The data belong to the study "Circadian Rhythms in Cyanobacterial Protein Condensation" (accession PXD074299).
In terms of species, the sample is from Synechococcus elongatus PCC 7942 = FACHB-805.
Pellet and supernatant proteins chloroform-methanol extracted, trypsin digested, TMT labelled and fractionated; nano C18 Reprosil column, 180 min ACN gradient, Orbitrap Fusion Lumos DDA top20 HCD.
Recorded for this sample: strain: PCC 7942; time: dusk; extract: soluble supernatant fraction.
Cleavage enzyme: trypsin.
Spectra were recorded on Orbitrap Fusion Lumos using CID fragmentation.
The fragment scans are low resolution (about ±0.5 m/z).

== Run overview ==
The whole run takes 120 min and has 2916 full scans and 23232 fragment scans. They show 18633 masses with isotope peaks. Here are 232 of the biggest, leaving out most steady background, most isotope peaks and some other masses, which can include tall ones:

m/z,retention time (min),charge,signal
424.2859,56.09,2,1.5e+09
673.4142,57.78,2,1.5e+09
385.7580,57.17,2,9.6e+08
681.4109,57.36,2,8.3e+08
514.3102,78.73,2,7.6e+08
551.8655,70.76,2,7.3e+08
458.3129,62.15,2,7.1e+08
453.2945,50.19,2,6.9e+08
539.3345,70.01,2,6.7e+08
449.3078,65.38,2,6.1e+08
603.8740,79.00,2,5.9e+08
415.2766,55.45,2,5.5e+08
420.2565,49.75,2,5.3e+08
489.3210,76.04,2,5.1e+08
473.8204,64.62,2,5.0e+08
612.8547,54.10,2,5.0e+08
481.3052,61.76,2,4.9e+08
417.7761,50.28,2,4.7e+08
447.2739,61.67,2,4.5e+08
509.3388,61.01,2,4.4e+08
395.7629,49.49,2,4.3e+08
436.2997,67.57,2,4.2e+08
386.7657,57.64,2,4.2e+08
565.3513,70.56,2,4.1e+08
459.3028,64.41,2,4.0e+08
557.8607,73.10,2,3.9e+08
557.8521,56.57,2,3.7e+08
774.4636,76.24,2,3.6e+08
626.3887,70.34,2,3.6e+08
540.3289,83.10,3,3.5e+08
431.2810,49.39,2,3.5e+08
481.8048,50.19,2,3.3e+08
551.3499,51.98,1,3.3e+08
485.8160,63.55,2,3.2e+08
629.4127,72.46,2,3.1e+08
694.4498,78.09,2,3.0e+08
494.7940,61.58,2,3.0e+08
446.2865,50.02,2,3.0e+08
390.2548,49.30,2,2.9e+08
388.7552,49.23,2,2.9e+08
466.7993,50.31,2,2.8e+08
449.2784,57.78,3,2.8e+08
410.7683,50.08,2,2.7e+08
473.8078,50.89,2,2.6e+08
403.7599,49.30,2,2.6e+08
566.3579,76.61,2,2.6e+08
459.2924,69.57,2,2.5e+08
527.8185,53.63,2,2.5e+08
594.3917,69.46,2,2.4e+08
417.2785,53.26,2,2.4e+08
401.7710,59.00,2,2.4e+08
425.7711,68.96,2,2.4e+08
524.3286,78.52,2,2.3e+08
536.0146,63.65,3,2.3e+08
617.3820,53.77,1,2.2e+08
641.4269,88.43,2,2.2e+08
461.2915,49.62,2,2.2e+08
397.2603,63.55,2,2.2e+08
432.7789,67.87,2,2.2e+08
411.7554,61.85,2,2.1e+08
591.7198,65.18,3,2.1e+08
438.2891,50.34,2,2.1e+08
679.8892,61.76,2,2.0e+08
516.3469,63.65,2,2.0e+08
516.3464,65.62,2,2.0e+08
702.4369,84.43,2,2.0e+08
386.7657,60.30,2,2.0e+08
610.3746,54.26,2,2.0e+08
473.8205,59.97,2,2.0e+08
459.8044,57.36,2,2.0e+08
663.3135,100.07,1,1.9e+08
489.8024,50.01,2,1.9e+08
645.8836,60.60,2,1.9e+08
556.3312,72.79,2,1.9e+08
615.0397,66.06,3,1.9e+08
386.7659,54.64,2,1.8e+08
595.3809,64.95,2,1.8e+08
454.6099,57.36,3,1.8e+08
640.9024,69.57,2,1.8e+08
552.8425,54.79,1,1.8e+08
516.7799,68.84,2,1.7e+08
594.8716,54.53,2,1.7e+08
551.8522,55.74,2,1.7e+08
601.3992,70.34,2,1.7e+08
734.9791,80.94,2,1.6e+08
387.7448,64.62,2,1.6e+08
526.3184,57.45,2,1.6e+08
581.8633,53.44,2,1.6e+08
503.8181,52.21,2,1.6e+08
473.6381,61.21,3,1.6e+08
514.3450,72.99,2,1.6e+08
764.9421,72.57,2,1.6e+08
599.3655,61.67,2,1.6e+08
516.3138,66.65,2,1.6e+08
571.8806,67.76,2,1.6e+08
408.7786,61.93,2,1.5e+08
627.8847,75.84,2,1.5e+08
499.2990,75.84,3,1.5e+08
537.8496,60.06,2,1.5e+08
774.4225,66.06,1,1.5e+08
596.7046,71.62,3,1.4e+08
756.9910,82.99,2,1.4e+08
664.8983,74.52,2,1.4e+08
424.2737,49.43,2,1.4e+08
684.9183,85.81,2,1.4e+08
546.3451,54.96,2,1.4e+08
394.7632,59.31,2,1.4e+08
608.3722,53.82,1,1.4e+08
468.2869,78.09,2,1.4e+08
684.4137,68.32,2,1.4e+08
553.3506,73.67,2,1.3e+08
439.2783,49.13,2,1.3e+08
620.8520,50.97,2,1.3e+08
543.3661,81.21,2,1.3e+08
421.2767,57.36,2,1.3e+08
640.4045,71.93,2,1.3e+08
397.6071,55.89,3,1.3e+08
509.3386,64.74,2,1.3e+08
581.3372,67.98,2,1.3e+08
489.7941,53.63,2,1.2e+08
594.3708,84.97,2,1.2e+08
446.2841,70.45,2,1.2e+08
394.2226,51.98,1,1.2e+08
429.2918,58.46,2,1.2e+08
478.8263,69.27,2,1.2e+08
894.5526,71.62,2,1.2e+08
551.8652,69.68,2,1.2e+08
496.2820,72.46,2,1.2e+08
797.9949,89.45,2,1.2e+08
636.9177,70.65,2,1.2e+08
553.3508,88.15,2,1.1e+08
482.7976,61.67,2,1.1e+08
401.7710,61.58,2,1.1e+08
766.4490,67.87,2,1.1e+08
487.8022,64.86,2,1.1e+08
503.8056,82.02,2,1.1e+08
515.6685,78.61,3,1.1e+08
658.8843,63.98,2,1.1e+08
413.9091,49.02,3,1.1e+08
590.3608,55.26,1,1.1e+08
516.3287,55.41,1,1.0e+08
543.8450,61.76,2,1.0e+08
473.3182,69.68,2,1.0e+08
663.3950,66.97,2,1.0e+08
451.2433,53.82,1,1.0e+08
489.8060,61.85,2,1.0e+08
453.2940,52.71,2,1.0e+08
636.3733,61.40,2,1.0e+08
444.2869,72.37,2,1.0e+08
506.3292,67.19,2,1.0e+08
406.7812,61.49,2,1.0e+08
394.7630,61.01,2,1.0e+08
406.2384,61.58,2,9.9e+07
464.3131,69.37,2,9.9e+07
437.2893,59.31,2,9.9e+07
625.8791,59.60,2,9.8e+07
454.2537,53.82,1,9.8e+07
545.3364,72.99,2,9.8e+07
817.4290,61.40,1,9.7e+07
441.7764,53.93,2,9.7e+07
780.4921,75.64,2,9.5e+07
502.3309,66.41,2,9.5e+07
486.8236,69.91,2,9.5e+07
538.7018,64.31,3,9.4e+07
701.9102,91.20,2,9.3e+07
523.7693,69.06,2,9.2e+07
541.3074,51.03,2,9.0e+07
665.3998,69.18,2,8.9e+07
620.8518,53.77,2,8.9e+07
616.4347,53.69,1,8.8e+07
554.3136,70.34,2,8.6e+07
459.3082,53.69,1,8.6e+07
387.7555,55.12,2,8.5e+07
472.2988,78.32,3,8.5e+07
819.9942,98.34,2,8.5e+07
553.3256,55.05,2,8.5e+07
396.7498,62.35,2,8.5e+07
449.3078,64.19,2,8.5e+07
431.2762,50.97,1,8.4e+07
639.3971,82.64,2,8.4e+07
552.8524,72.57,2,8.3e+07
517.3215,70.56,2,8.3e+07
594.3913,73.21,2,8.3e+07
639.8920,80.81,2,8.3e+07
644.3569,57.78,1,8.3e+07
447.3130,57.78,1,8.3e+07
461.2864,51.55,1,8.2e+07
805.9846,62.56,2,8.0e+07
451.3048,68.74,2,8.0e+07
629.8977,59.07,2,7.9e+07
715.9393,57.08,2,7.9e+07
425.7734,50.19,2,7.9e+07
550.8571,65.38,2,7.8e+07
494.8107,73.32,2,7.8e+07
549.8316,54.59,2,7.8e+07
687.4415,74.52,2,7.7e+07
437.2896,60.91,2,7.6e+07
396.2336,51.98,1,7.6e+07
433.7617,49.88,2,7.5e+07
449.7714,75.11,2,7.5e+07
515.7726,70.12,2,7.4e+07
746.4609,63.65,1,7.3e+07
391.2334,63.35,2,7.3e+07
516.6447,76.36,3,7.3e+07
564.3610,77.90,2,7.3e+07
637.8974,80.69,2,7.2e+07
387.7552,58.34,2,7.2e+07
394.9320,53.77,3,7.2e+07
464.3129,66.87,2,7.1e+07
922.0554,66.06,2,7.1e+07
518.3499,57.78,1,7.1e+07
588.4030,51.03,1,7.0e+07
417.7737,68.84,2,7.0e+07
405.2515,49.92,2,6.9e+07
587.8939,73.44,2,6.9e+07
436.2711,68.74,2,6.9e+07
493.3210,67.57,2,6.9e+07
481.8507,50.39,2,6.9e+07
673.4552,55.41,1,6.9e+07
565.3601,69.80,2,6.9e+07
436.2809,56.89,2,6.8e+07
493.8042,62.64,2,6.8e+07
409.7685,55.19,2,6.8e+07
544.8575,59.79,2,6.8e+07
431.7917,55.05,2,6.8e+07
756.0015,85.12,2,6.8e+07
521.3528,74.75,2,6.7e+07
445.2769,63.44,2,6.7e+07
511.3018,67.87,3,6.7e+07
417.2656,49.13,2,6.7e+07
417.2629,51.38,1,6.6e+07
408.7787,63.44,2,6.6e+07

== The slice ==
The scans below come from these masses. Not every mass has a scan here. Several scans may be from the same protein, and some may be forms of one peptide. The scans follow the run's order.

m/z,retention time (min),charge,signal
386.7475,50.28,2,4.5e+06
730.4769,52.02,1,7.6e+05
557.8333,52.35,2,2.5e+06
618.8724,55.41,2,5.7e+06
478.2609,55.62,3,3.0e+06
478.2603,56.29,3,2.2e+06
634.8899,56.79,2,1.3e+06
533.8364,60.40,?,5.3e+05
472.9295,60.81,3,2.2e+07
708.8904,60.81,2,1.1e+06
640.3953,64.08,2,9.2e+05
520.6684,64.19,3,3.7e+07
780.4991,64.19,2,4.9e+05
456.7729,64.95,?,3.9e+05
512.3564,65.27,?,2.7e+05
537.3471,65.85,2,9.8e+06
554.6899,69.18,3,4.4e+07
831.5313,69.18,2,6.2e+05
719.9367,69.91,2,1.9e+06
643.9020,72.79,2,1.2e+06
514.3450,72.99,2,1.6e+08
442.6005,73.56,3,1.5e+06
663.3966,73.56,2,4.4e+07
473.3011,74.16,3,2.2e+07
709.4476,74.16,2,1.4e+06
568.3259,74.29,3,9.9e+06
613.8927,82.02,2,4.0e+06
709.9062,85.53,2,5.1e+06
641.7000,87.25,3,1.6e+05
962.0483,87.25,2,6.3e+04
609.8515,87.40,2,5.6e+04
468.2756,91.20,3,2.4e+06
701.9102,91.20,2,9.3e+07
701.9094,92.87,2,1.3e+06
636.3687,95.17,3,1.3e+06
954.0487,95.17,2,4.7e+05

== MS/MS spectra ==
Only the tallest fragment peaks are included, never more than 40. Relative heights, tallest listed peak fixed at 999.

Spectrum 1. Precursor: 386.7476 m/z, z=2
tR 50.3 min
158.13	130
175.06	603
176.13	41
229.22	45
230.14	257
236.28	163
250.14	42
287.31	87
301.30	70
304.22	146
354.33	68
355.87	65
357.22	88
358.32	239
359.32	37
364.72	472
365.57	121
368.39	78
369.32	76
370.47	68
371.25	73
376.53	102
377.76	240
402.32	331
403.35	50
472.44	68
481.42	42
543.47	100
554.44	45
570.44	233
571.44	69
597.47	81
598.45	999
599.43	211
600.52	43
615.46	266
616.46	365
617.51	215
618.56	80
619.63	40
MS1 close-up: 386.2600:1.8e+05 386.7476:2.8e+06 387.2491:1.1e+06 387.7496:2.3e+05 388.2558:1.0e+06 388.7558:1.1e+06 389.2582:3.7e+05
Best match: unknown

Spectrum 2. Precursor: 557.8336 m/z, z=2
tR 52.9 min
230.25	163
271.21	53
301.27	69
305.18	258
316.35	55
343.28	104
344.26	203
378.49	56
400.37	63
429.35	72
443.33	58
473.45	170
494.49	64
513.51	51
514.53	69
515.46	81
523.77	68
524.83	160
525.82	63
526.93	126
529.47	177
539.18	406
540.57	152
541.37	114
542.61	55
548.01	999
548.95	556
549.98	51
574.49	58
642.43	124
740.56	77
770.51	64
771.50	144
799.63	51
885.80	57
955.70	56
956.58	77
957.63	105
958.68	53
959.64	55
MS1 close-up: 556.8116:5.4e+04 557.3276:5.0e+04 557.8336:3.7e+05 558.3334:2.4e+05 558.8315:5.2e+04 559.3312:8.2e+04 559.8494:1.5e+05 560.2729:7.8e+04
Best match: no reliable match

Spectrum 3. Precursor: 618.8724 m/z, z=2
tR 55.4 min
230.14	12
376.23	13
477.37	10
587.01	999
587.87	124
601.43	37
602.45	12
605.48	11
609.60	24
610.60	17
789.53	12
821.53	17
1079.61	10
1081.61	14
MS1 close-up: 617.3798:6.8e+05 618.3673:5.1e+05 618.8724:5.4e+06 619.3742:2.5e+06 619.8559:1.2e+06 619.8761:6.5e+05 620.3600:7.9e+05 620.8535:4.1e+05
Best match: [+229.1629]-M[+15.9949]AAIQTK[+229.1629] (confidence 99%)
Assigned peaks:
376.23: y1
477.37: y2
605.48: y3
609.60: precursor-H2O^2+

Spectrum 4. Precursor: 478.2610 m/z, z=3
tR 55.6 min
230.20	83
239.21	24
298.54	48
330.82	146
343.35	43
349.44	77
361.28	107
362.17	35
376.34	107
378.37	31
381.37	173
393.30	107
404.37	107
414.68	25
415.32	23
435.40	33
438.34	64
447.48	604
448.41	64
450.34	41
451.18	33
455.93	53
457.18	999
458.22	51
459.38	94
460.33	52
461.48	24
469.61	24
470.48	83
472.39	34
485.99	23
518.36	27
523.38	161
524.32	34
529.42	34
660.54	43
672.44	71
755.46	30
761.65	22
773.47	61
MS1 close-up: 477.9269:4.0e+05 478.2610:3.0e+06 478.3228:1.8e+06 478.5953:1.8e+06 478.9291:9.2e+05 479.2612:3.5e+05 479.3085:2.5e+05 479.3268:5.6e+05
Best match: [+229.1629]-MDPVTHM[+15.9949]K[+229.1629] (confidence 99%)
Assigned peaks:
330.82: y3^2+
361.28: b1
362.17: b1 M+1
376.34: y1
381.37: y4^2+
455.93: b6^2+
470.48: y6-H2O^2+
523.38: y2
524.32: y2 M+1
529.42: b7^2+
660.54: y3
672.44: b4
755.46: b5-H2O
773.47: b5

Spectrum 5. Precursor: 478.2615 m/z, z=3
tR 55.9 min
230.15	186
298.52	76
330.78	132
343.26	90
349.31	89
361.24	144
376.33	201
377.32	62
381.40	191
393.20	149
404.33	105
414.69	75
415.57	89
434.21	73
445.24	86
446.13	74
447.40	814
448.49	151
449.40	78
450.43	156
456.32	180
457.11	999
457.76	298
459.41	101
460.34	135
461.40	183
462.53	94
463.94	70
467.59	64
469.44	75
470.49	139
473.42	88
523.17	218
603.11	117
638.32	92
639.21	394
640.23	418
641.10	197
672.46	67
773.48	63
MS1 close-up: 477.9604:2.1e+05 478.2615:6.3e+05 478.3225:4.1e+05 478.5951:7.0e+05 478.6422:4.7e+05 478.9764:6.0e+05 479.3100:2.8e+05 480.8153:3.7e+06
Same precursor as scan 4 and at about the same time. The peaks in common include scan 4's b1, b4, b5, y1, y2, y3^2+ and y4^2+.
Best match: [+229.1629]-MDPVTHM[+15.9949]K[+229.1629] (confidence 98%)
Assigned peaks:
330.78: y3^2+
361.24: b1
376.33: y1
377.32: y1 M+1
381.40: y4^2+
523.17: y2
672.46: b4
773.48: b5

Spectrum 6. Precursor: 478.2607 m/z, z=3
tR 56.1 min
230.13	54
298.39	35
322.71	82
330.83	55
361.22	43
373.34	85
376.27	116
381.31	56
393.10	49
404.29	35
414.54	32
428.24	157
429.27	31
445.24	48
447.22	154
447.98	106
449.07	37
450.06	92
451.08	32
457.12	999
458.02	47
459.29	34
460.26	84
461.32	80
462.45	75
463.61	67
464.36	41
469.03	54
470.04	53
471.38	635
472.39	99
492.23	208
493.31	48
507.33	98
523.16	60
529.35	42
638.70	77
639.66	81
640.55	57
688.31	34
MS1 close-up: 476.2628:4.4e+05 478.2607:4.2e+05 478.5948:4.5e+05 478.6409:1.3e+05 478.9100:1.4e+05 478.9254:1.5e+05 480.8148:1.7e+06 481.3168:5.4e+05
Best match: [+229.1629]-M[+15.9949]DPVTHMK[+229.1629] (confidence 99%)
Assigned peaks:
322.71: y3^2+
373.34: y4^2+
376.27: y1
471.38: y6^2+
492.23: b2
493.31: b2 M+1
507.33: y2
688.31: b4

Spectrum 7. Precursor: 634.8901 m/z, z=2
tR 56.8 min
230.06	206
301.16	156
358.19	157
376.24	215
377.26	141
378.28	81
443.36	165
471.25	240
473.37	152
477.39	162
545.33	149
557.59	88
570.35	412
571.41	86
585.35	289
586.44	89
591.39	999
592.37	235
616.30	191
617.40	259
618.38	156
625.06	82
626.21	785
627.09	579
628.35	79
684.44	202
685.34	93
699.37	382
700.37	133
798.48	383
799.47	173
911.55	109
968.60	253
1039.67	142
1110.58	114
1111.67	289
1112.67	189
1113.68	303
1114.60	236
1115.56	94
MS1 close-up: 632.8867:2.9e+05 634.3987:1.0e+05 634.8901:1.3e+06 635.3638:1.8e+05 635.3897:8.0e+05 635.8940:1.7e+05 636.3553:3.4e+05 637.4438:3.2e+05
Best match: [+229.1629]-AGINGGPPK[+229.1629] (confidence 99%)
Assigned peaks:
301.16: b1
358.19: b2
376.24: y1
443.36: a3
471.25: b3
473.37: y2
570.35: y3
571.41: y3 M+1
585.35: b4
586.44: b4 M+1
626.21: precursor-H2O^2+
684.44: y5
685.34: y5 M+1
699.37: b6
700.37: b6 M+1
798.48: y6
799.47: y6 M+1
911.55: y7
968.60: y8

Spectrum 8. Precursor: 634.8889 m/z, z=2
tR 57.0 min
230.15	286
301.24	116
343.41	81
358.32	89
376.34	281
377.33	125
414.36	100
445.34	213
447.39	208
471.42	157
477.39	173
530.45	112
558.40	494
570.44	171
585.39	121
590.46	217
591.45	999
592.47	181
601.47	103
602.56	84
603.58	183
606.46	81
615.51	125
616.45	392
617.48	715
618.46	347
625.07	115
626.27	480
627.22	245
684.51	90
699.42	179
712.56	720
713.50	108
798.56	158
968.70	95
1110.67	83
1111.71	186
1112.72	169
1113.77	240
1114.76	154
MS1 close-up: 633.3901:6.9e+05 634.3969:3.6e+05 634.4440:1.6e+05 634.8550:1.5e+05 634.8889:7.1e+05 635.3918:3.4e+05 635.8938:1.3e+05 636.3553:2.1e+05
The same precursor as scan 7 and at about the same time. The peaks in common include scan 7's b3, b4, b6, y1, y3, y5, y6 and y8.
Best match: [+229.1629]-AGINGGPPK[+229.1629] (confidence 99%)
Assigned peaks:
301.24: b1
358.32: b2
376.34: y1
471.42: b3
570.44: y3
585.39: b4
626.27: precursor-H2O^2+
684.51: y5
699.42: b6
798.56: y6
968.70: y8

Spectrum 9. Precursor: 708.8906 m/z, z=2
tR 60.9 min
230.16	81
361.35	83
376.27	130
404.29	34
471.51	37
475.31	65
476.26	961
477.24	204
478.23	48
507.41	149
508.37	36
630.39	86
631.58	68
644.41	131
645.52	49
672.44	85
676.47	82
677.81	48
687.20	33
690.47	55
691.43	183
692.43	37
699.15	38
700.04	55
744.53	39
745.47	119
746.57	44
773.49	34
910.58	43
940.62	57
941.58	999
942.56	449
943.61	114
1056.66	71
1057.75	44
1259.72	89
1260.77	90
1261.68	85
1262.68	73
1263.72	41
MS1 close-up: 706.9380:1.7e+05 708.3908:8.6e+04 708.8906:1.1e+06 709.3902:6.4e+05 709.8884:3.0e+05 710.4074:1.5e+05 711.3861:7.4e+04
Against scan 6, the neutral mass is about 15.99 Da lighter. The peaks in common include scan 6's y1, y2 and y6^2+. Moved by the same mass: that scan's b2 to 476.26, b4 to 672.44.
Best match: [+229.1629]-MDPVTHMK[+229.1629] (confidence 99%)
Assigned peaks:
361.35: b1
376.27: y1
471.51: y6^2+
476.26: b2
477.24: b2 M+1
507.41: y2
508.37: y2 M+1
644.41: y3
645.52: y3 M+1
672.44: b4
700.04: precursor-H2O^2+
745.47: y4
746.57: y4 M+1
773.49: b5
910.58: b6
941.58: y6
942.56: y6 M+1
1056.66: y7
1057.75: y7 M+1

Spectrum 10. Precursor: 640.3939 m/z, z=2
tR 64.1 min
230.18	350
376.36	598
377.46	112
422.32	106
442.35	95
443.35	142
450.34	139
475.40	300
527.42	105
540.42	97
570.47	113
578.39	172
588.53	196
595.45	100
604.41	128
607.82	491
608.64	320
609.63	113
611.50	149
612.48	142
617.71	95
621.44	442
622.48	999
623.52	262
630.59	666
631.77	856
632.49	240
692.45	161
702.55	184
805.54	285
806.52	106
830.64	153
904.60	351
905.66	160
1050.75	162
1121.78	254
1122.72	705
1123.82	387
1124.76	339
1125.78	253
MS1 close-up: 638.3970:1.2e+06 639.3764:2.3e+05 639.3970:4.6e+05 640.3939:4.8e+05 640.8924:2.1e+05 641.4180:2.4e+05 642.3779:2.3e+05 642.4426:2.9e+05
Best match: [+229.1629]-GYQNLVK[+229.1629] (confidence 99%)
Assigned peaks:
376.36: y1
377.46: y1 M+1
422.32: a2
450.34: b2
475.40: y2
570.47: y3-H2O
578.39: b3
588.53: y3
631.77: precursor-H2O^2+
692.45: b4
702.55: y4
805.54: b5
806.52: b5 M+1
830.64: y5
904.60: b6
905.66: b6 M+1

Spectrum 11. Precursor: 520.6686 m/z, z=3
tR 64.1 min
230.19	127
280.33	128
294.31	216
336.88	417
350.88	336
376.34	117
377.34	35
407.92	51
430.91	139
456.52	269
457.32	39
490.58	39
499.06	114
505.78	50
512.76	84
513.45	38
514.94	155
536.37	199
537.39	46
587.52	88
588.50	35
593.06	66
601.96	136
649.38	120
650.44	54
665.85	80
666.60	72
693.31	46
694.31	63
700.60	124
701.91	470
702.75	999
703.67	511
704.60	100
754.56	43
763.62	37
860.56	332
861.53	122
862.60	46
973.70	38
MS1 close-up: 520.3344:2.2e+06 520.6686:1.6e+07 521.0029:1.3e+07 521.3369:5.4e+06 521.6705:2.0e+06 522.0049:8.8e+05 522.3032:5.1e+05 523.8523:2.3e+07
Best match: [+229.1629]-K[+229.1629]IPNLC[+57.0215]K[+229.1629] (confidence 99%)
Assigned peaks:
294.31: b1^2+
350.88: b2^2+
376.34: y1
377.34: y1 M+1
430.91: y5^2+
456.52: b4^2+
512.76: b5^2+
514.94: precursor-H2O^3+
536.37: y2
537.39: y2 M+1
587.52: b1
588.50: b1 M+1
593.06: b6^2+
649.38: y3
650.44: y3 M+1
700.60: b2
763.62: y4
860.56: y5
861.53: y5 M+1
973.70: y6

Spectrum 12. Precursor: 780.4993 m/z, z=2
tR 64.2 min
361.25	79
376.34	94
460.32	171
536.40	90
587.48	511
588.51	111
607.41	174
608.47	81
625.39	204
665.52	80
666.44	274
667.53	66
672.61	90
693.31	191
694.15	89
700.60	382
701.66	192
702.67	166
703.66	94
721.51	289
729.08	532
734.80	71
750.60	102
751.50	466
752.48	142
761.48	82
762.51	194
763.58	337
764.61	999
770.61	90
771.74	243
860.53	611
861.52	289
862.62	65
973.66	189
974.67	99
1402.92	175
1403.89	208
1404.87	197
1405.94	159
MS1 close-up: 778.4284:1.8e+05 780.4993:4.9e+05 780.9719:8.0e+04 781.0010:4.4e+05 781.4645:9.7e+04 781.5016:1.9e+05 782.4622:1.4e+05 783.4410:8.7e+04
Same neutral mass as scan 11, in a different charge state and at about the same time. The peaks in common include scan 11's b1, b2, y1, y2, y4, y5 and y6.
Best match: [+229.1629]-K[+229.1629]IPNLC[+57.0215]K[+229.1629] (confidence 98%)
Assigned peaks:
376.34: y1
536.40: y2
587.48: b1
588.51: b1 M+1
672.61: a2
700.60: b2
701.66: b2 M+1
763.58: y4
771.74: precursor-H2O^2+
860.53: y5
861.52: y5 M+1
973.66: y6
974.67: y6 M+1

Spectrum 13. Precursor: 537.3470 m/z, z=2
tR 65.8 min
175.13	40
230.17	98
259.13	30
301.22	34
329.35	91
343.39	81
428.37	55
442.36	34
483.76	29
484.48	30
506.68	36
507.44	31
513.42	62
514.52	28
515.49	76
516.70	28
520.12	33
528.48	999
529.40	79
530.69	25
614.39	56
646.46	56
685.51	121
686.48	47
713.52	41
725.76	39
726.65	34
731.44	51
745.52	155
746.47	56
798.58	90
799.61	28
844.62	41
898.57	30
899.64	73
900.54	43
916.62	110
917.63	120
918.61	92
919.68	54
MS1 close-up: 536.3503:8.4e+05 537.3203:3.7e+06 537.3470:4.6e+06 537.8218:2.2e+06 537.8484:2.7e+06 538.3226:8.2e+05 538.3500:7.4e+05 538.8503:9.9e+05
Best match: [+229.1629]-VVSVALTR (confidence 99%)
Assigned peaks:
175.13: y1
259.13: y2-NH3
301.22: a1
329.35: b1
428.37: b2
442.36: y4-H2O
515.49: b3
528.48: precursor-H2O^2+
614.39: b4
646.46: y6
685.51: b5
686.48: b5 M+1
745.52: y7
746.47: y7 M+1
798.58: b6
799.61: b6 M+1
899.64: b7
900.54: b7 M+1

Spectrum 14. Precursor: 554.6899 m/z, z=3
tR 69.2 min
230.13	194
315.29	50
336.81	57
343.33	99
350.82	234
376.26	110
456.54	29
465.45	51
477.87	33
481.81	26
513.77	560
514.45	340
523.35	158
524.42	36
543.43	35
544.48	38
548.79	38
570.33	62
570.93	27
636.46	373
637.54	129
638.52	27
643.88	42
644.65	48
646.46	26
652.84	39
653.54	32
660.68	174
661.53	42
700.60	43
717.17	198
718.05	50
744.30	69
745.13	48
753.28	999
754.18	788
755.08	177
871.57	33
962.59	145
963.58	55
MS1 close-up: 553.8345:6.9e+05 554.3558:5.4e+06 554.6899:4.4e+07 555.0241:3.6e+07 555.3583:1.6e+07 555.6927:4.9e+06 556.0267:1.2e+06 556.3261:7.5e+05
Best match: [+229.1629]-IK[+229.1629]PGGDIFK[+229.1629] (confidence 99%)
Assigned peaks:
315.29: a1
343.33: b1
350.82: b2^2+
376.26: y1
456.54: b5^2+
481.81: y7^2+
513.77: b6^2+
523.35: y2
524.42: y2 M+1
570.33: b7^2+
636.46: y3
637.54: y3 M+1
643.88: b8^2+
660.68: y8^2+
700.60: b2
962.59: y7
963.58: y7 M+1

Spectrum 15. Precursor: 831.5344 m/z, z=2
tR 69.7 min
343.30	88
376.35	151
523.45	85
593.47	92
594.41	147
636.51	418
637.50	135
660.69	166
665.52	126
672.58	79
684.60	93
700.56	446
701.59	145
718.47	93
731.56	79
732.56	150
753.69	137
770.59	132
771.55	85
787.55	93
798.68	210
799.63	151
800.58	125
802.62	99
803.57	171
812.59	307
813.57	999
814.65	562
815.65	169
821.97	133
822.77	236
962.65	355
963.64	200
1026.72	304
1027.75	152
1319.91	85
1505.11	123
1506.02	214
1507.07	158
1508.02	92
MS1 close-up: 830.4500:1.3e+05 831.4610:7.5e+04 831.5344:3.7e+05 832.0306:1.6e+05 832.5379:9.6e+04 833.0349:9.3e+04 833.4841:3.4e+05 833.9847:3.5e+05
Same neutral mass as scan 14, at another charge and at about the same time. Shared peaks include scan 14's b1, b2, y1, y2, y3, y7 and y8^2+.
Best match: [+229.1629]-IK[+229.1629]PGGDIFK[+229.1629] (confidence 95%)
Assigned peaks:
343.30: b1
376.35: y1
523.45: y2
636.51: y3
637.50: y3 M+1
660.69: y8^2+
672.58: a2
700.56: b2
701.59: b2 M+1
822.77: precursor-H2O^2+
962.65: y7
963.64: y7 M+1
1026.72: b6
1027.75: b6 M+1
1319.91: y8

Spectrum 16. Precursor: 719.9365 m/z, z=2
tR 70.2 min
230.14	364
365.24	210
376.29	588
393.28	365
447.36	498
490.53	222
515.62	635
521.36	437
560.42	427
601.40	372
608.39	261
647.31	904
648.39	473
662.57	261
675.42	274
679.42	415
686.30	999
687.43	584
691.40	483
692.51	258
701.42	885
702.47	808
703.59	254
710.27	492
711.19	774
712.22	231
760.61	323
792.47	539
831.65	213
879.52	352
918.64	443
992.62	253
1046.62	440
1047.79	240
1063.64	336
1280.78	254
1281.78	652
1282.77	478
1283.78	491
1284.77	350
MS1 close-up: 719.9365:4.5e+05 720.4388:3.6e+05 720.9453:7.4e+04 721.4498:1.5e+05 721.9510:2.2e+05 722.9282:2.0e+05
Best match: [+229.1629]-YQSALSLAK[+229.1629] (confidence 99%)
Assigned peaks:
365.24: a1
376.29: y1
393.28: b1
447.36: y2
521.36: b2
560.42: y3
608.39: b3
647.31: y4
648.39: y4 M+1
679.42: b4
711.19: precursor-H2O^2+
760.61: y5
792.47: b5
831.65: y6
879.52: b6
918.64: y7
992.62: b7
1046.62: y8
1047.79: y8 M+1
1063.64: b8

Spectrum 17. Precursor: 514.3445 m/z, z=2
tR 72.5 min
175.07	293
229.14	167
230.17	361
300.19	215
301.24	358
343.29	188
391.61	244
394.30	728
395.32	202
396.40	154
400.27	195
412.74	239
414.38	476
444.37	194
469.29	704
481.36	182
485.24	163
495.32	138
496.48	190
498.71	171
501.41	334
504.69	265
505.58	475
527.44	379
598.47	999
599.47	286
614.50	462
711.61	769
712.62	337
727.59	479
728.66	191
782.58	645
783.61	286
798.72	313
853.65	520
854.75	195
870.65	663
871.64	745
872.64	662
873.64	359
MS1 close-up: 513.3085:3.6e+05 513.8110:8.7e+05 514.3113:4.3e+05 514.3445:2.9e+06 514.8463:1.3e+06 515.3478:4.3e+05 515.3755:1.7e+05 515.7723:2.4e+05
Best match: [+229.1629]-ALLAIAAR (confidence 99%)
Assigned peaks:
175.07: y1
229.14: y2-NH3
300.19: y3-NH3
301.24: b1
414.38: b2
501.41: y5
505.58: precursor-H2O^2+
527.44: b3
598.47: b4
599.47: b4 M+1
614.50: y6
711.61: b5
712.62: b5 M+1
727.59: y7
728.66: y7 M+1
782.58: b6
783.61: b6 M+1
853.65: b7
854.75: b7 M+1

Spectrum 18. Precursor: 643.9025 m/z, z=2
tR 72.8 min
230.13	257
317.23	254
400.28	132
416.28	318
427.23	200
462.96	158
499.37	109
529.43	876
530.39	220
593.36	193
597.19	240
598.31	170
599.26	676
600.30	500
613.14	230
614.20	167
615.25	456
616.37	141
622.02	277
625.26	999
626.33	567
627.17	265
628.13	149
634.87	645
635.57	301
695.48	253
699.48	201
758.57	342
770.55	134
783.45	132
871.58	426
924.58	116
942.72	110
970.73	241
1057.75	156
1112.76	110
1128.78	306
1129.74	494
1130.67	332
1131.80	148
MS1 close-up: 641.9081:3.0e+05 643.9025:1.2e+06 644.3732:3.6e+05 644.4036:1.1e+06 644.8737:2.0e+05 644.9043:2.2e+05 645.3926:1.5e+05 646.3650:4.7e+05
Best match: [+229.1629]-SVLLGATALGR (confidence 99%)
Assigned peaks:
317.23: b1
416.28: y4 or b2
499.37: y5-H2O
529.43: b3
530.39: b3 M+1
634.87: precursor-H2O^2+
699.48: b5
758.57: y8
770.55: b6
871.58: y9
924.58: b8-H2O
942.72: b8
970.73: y10
1112.76: b10

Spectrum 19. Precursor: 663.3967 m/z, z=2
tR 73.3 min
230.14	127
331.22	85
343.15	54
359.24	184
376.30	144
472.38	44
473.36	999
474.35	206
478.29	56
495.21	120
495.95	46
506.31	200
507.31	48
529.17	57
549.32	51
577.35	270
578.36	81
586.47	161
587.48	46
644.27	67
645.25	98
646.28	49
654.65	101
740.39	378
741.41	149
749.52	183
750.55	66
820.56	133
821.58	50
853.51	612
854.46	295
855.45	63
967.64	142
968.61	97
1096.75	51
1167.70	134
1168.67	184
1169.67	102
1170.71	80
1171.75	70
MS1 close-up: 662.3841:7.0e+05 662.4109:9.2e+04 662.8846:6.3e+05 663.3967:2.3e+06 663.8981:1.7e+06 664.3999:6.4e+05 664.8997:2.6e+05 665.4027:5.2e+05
Best match: [+229.1629]-EFAYLPK[+229.1629] (confidence 99%)
Assigned peaks:
331.22: a1
359.24: b1
376.30: y1
473.36: y2
474.35: y2 M+1
478.29: a2
506.31: b2
507.31: b2 M+1
549.32: a3
577.35: b3
578.36: b3 M+1
586.47: y3
587.48: y3 M+1
654.65: precursor-H2O^2+
740.39: b4
741.41: b4 M+1
749.52: y4
750.55: y4 M+1
820.56: y5
821.58: y5 M+1
853.51: b5
854.46: b5 M+1
967.64: y6
968.61: y6 M+1

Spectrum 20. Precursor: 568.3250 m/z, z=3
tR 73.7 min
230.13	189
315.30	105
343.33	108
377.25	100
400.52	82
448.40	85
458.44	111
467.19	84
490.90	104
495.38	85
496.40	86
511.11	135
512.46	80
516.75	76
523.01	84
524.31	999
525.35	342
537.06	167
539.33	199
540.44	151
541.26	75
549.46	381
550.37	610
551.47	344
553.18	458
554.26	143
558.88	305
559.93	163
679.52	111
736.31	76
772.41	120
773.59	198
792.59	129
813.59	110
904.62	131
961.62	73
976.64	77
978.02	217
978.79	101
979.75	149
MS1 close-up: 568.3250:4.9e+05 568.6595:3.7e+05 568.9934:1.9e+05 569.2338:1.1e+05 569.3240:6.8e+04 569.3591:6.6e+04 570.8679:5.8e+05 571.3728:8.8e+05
Best match: no confident match

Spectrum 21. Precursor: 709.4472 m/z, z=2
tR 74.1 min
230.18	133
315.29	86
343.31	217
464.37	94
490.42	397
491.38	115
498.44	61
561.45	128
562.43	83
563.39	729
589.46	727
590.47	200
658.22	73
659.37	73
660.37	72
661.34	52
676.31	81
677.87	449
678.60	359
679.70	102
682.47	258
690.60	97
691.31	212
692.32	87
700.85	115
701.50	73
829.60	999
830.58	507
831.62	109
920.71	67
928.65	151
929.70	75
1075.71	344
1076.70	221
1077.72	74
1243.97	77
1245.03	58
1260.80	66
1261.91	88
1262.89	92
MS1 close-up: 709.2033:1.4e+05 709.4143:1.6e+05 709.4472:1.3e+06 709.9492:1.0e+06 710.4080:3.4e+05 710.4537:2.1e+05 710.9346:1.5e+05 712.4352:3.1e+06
Best match: [+229.1629]-IFVPPHPLIR (confidence 98%)
Assigned peaks:
315.29: a1
343.31: b1
490.42: b2
491.38: b2 M+1
498.44: y4
561.45: a3
589.46: b3
590.47: b3 M+1
700.85: precursor-H2O^2+
829.60: y7
830.58: y7 M+1
920.71: b6
928.65: y8
929.70: y8 M+1
1075.71: y9
1076.70: y9 M+1
1243.97: b9
1245.03: b9 M+1

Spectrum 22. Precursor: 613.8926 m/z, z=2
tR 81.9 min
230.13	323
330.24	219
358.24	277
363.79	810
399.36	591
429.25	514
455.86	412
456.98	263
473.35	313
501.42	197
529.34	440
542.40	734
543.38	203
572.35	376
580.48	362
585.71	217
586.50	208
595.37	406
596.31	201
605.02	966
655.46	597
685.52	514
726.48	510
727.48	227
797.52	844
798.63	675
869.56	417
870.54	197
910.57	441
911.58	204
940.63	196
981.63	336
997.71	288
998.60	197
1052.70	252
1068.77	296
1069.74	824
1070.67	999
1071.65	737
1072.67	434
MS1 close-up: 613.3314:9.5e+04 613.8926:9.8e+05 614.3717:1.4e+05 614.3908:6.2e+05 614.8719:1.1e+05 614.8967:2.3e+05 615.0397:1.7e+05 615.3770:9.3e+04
Best match: [+229.1629]-GAALLAALAAR (confidence 99%)
Assigned peaks:
330.24: a2
358.24: b2
429.25: b3
501.42: y5
542.40: b4
543.38: b4 M+1
572.35: y6
605.02: precursor-H2O^2+
655.46: b5
685.52: y7
726.48: b6
727.48: b6 M+1
797.52: b7
869.56: y9
870.54: y9 M+1
910.57: b8
911.58: b8 M+1
940.63: y10
981.63: b9
1052.70: b10

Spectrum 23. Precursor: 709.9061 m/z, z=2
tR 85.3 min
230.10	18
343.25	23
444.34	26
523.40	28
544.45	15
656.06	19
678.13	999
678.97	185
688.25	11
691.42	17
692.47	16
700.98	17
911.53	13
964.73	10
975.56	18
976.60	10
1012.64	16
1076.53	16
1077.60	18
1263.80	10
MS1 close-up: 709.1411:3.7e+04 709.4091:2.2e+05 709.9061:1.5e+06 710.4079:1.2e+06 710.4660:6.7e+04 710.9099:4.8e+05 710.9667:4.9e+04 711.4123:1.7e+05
Best match: [+229.1629]-ITPGM[+15.9949]LMAALR (confidence 40%); or [+229.1629]-ITPGMLM[+15.9949]AALR (confidence 20%)
These differ only in where the modification sits.
Assigned peaks, assuming the first:
343.25: b1
444.34: b2
523.40: b3-H2O

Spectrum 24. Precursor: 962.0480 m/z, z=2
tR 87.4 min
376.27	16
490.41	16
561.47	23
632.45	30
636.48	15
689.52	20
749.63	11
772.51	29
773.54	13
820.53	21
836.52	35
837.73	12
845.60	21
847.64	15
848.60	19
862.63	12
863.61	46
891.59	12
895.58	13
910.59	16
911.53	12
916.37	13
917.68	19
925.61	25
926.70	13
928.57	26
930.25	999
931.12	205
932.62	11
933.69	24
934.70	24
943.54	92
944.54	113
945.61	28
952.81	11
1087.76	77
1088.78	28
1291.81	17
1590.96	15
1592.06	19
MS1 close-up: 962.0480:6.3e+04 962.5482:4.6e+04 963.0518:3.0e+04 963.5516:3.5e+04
Best match: [+229.1629]-LFAAGM[+15.9949]PVAALMEK[+229.1629] (confidence 90%)
Assigned peaks:
490.41: b2
561.47: b3
632.45: b4
636.48: y3
689.52: b5
820.53: y5
836.52: b6
891.59: y6
933.69: b7
1087.76: y8
1088.78: y8 M+1

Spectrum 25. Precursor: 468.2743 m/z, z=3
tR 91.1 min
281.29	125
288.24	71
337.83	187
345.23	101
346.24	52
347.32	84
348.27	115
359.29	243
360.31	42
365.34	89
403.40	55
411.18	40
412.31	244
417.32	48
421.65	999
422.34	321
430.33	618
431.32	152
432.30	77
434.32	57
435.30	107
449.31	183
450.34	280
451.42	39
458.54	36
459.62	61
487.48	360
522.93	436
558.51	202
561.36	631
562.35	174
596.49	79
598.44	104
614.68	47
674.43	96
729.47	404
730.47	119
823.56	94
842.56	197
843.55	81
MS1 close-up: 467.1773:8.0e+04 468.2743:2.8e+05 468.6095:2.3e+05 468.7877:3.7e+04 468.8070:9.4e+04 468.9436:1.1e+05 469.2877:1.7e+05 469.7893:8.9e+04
Best match: [+229.1629]-ITPGMLMAALR (confidence 99%)
Assigned peaks:
281.29: y5^2+
288.24: y2
337.83: y6^2+
359.29: y3
360.31: y3 M+1
365.34: b5^2+
403.40: y7^2+
412.31: y4-H2O
421.65: b6^2+
430.33: y4
431.32: y4 M+1
487.48: b7^2+
522.93: b8^2+
558.51: b9^2+
561.36: y5
562.35: y5 M+1
598.44: b4
674.43: y6
729.47: b5
730.47: b5 M+1
842.56: b6
843.55: b6 M+1

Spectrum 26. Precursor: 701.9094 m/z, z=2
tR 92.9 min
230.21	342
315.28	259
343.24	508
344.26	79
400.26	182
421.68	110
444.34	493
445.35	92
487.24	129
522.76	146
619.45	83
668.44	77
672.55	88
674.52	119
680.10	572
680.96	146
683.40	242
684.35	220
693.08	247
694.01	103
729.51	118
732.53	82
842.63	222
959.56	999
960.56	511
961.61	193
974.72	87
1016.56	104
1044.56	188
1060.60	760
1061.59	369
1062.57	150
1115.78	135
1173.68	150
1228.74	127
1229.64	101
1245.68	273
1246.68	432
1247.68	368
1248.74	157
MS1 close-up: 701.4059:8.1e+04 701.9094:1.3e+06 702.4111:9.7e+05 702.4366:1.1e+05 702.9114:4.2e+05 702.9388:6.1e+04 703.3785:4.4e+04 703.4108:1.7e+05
Same neutral mass as scan 25, at another charge, but 2 min later. The peaks in common include scan 25's b5, b6 and y6.
Best match: [+229.1629]-ITPGMLMAALR (confidence 99%)
Assigned peaks:
315.28: a1
343.24: b1
444.34: b2
445.35: b2 M+1
674.52: y6
693.08: precursor-H2O^2+
729.51: b5
842.63: b6
959.56: y9
960.56: y9 M+1
1044.56: b8
1060.60: y10
1061.59: y10 M+1
1115.78: b9
1228.74: b10
1229.64: b10 M+1

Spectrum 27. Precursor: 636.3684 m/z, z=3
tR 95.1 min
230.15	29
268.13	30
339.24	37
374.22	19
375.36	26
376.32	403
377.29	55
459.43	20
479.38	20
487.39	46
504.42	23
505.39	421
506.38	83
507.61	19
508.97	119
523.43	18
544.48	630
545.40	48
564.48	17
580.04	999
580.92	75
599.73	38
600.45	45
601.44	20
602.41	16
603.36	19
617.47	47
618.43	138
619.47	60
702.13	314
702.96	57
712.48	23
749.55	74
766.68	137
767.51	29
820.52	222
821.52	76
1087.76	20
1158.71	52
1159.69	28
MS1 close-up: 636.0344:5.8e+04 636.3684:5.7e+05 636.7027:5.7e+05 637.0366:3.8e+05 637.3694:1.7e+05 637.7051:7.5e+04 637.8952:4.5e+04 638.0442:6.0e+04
Best match: [+229.1629]-LFAAGMPVAALMEK[+229.1629] (confidence 85%)
Assigned peaks:
375.36: y4^2+
376.32: y1
377.29: y1 M+1
459.43: b7^2+
505.39: y2
506.38: y2 M+1
508.97: b8^2+
544.48: y8^2+ or b9^2+
580.04: b10^2+
618.43: y3-H2O
702.13: b12^2+
749.55: y4
766.68: b13^2+
820.52: y5 or b6
1158.71: b10
1159.69: b10 M+1

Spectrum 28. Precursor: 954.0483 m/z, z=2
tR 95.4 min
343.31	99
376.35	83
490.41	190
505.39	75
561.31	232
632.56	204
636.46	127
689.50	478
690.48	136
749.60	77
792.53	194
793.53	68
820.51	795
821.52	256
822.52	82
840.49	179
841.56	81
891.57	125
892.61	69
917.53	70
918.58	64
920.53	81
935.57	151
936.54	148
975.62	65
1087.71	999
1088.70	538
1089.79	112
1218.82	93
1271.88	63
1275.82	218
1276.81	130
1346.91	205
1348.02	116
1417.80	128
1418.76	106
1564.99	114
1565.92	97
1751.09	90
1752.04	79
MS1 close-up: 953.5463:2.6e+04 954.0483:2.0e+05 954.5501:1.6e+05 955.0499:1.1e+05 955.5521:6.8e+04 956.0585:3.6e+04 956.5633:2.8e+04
Same neutral mass as scan 27, at another charge and at about the same time. Recurring here: that scan's y1, y2 and y4.
Best match: [+229.1629]-LFAAGMPVAALMEK[+229.1629] (confidence 99%)
Assigned peaks:
343.31: b1
376.35: y1
490.41: b2
505.39: y2
561.31: b3
632.56: b4
636.46: y3
689.50: b5
690.48: b5 M+1
749.60: y4
792.53: a6
820.51: y5 or b6
891.57: y6
892.61: y6 M+1
917.53: b7
1087.71: y8
1088.70: y8 M+1
1218.82: y9
1271.88: b11
1275.82: y10
1276.81: y10 M+1
1346.91: y11
1348.02: y11 M+1
1417.80: y12
1418.76: y12 M+1
1564.99: y13
1565.92: y13 M+1

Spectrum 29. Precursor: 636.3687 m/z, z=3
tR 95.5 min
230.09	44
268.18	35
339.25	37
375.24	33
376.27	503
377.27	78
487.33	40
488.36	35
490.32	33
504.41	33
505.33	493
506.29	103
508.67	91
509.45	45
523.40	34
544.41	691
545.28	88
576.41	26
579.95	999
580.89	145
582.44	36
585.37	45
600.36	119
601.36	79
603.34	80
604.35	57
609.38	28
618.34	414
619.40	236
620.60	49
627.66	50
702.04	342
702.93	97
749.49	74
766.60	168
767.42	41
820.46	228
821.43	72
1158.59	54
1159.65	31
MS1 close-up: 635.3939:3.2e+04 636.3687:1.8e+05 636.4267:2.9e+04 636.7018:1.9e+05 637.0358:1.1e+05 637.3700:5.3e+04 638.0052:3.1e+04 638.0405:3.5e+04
The same precursor as scan 27 and at about the same time. Recurring here: scan 27's b10, b10^2+, b12^2+, b13^2+, y1, y2, y4 and y4^2+.
Best match: [+229.1629]-LFAAGMPVAALMEK[+229.1629] (confidence 85%)
Assigned peaks:
375.24: y4^2+
376.27: y1
377.27: y1 M+1
490.32: b2
505.33: y2
506.29: y2 M+1
508.67: b8^2+
544.41: b9^2+ or y8^2+
579.95: b10^2+
618.34: y3-H2O
702.04: b12^2+
749.49: y4
766.60: b13^2+
820.46: y5 or b6
1158.59: b10
1159.65: b10 M+1

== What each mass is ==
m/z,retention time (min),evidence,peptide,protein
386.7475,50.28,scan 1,unknown,-
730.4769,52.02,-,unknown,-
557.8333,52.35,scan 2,unknown,-
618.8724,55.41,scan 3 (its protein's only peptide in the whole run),[+229.1629]-M[+15.9949]AAIQTK[+229.1629],nusA (rests on one peptide)
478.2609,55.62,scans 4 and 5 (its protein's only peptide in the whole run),[+229.1629]-MDPVTHM[+15.9949]K[+229.1629],rpiA (rests on one peptide)
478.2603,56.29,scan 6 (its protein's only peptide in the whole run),[+229.1629]-M[+15.9949]DPVTHMK[+229.1629],rpiA (rests on one peptide)
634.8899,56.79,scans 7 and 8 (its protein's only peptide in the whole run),[+229.1629]-AGINGGPPK[+229.1629],Uncharacterized protein (Q31KA6) (rests on one peptide)
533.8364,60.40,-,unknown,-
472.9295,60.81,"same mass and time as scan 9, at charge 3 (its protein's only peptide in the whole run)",[+229.1629]-MDPVTHMK[+229.1629],rpiA (rests on one peptide)
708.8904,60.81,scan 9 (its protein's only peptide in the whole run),[+229.1629]-MDPVTHMK[+229.1629],rpiA (rests on one peptide)
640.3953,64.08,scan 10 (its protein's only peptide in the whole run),[+229.1629]-GYQNLVK[+229.1629],"DNA polymerase III, alpha subunit / Intein (Q31L40) (rests on one peptide)"
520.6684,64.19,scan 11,[+229.1629]-K[+229.1629]IPNLC[+57.0215]K[+229.1629],ilvD
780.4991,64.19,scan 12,[+229.1629]-K[+229.1629]IPNLC[+57.0215]K[+229.1629],ilvD
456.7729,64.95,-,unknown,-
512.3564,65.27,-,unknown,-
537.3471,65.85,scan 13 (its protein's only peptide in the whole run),[+229.1629]-VVSVALTR,Threonine synthase (Q31MA7) (rests on one peptide)
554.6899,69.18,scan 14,[+229.1629]-IK[+229.1629]PGGDIFK[+229.1629],aspS
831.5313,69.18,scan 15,[+229.1629]-IK[+229.1629]PGGDIFK[+229.1629],aspS
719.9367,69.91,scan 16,[+229.1629]-YQSALSLAK[+229.1629],Diguanylate cyclase with GAF sensor (Q31LE3)
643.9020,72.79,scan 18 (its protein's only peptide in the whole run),[+229.1629]-SVLLGATALGR,proton-translocating NAD(P)(+) transhydrogenase (Q31MS7) (rests on one peptide)
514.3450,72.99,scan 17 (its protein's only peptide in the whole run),[+229.1629]-ALLAIAAR,panC/cmk (rests on one peptide)
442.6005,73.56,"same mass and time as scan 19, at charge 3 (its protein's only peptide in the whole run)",[+229.1629]-EFAYLPK[+229.1629],ndhI (rests on one peptide)
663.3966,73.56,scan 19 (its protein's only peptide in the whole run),[+229.1629]-EFAYLPK[+229.1629],ndhI (rests on one peptide)
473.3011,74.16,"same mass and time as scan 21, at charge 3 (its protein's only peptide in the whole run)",[+229.1629]-IFVPPHPLIR,upp (rests on one peptide)
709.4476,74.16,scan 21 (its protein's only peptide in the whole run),[+229.1629]-IFVPPHPLIR,upp (rests on one peptide)
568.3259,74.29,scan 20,unknown,-
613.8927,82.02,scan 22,[+229.1629]-GAALLAALAAR,nnrE
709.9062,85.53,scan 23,[+229.1629]-ITPGM[+15.9949]LMAALR (only a guess),"ilvD, if the peptide is right"
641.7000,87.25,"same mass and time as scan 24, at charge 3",[+229.1629]-LFAAGM[+15.9949]PVAALMEK[+229.1629],nnrE
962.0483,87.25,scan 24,[+229.1629]-LFAAGM[+15.9949]PVAALMEK[+229.1629],nnrE
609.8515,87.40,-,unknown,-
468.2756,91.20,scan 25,[+229.1629]-ITPGMLMAALR,ilvD
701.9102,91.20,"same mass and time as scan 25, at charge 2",[+229.1629]-ITPGMLMAALR,ilvD
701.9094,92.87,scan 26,[+229.1629]-ITPGMLMAALR,ilvD
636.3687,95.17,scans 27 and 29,[+229.1629]-LFAAGMPVAALMEK[+229.1629],nnrE
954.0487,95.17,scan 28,[+229.1629]-LFAAGMPVAALMEK[+229.1629],nnrE

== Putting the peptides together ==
- Scans 11, 12, 25 and 26: 2 peptides of Dihydroxy-acid dehydratase (ilvD, Q31QL1). These scans cover residues 125-135 and 307-313 of its 619 residues. Scan 23 may belong here too.
- Scans 22, 24, 27, 28 and 29: 2 peptides of Bifunctional NAD(P)H-hydrate repair enzyme (nnrE, Q31NR6). These scans cover residues 24-37 and 262-272 of its 511 residues.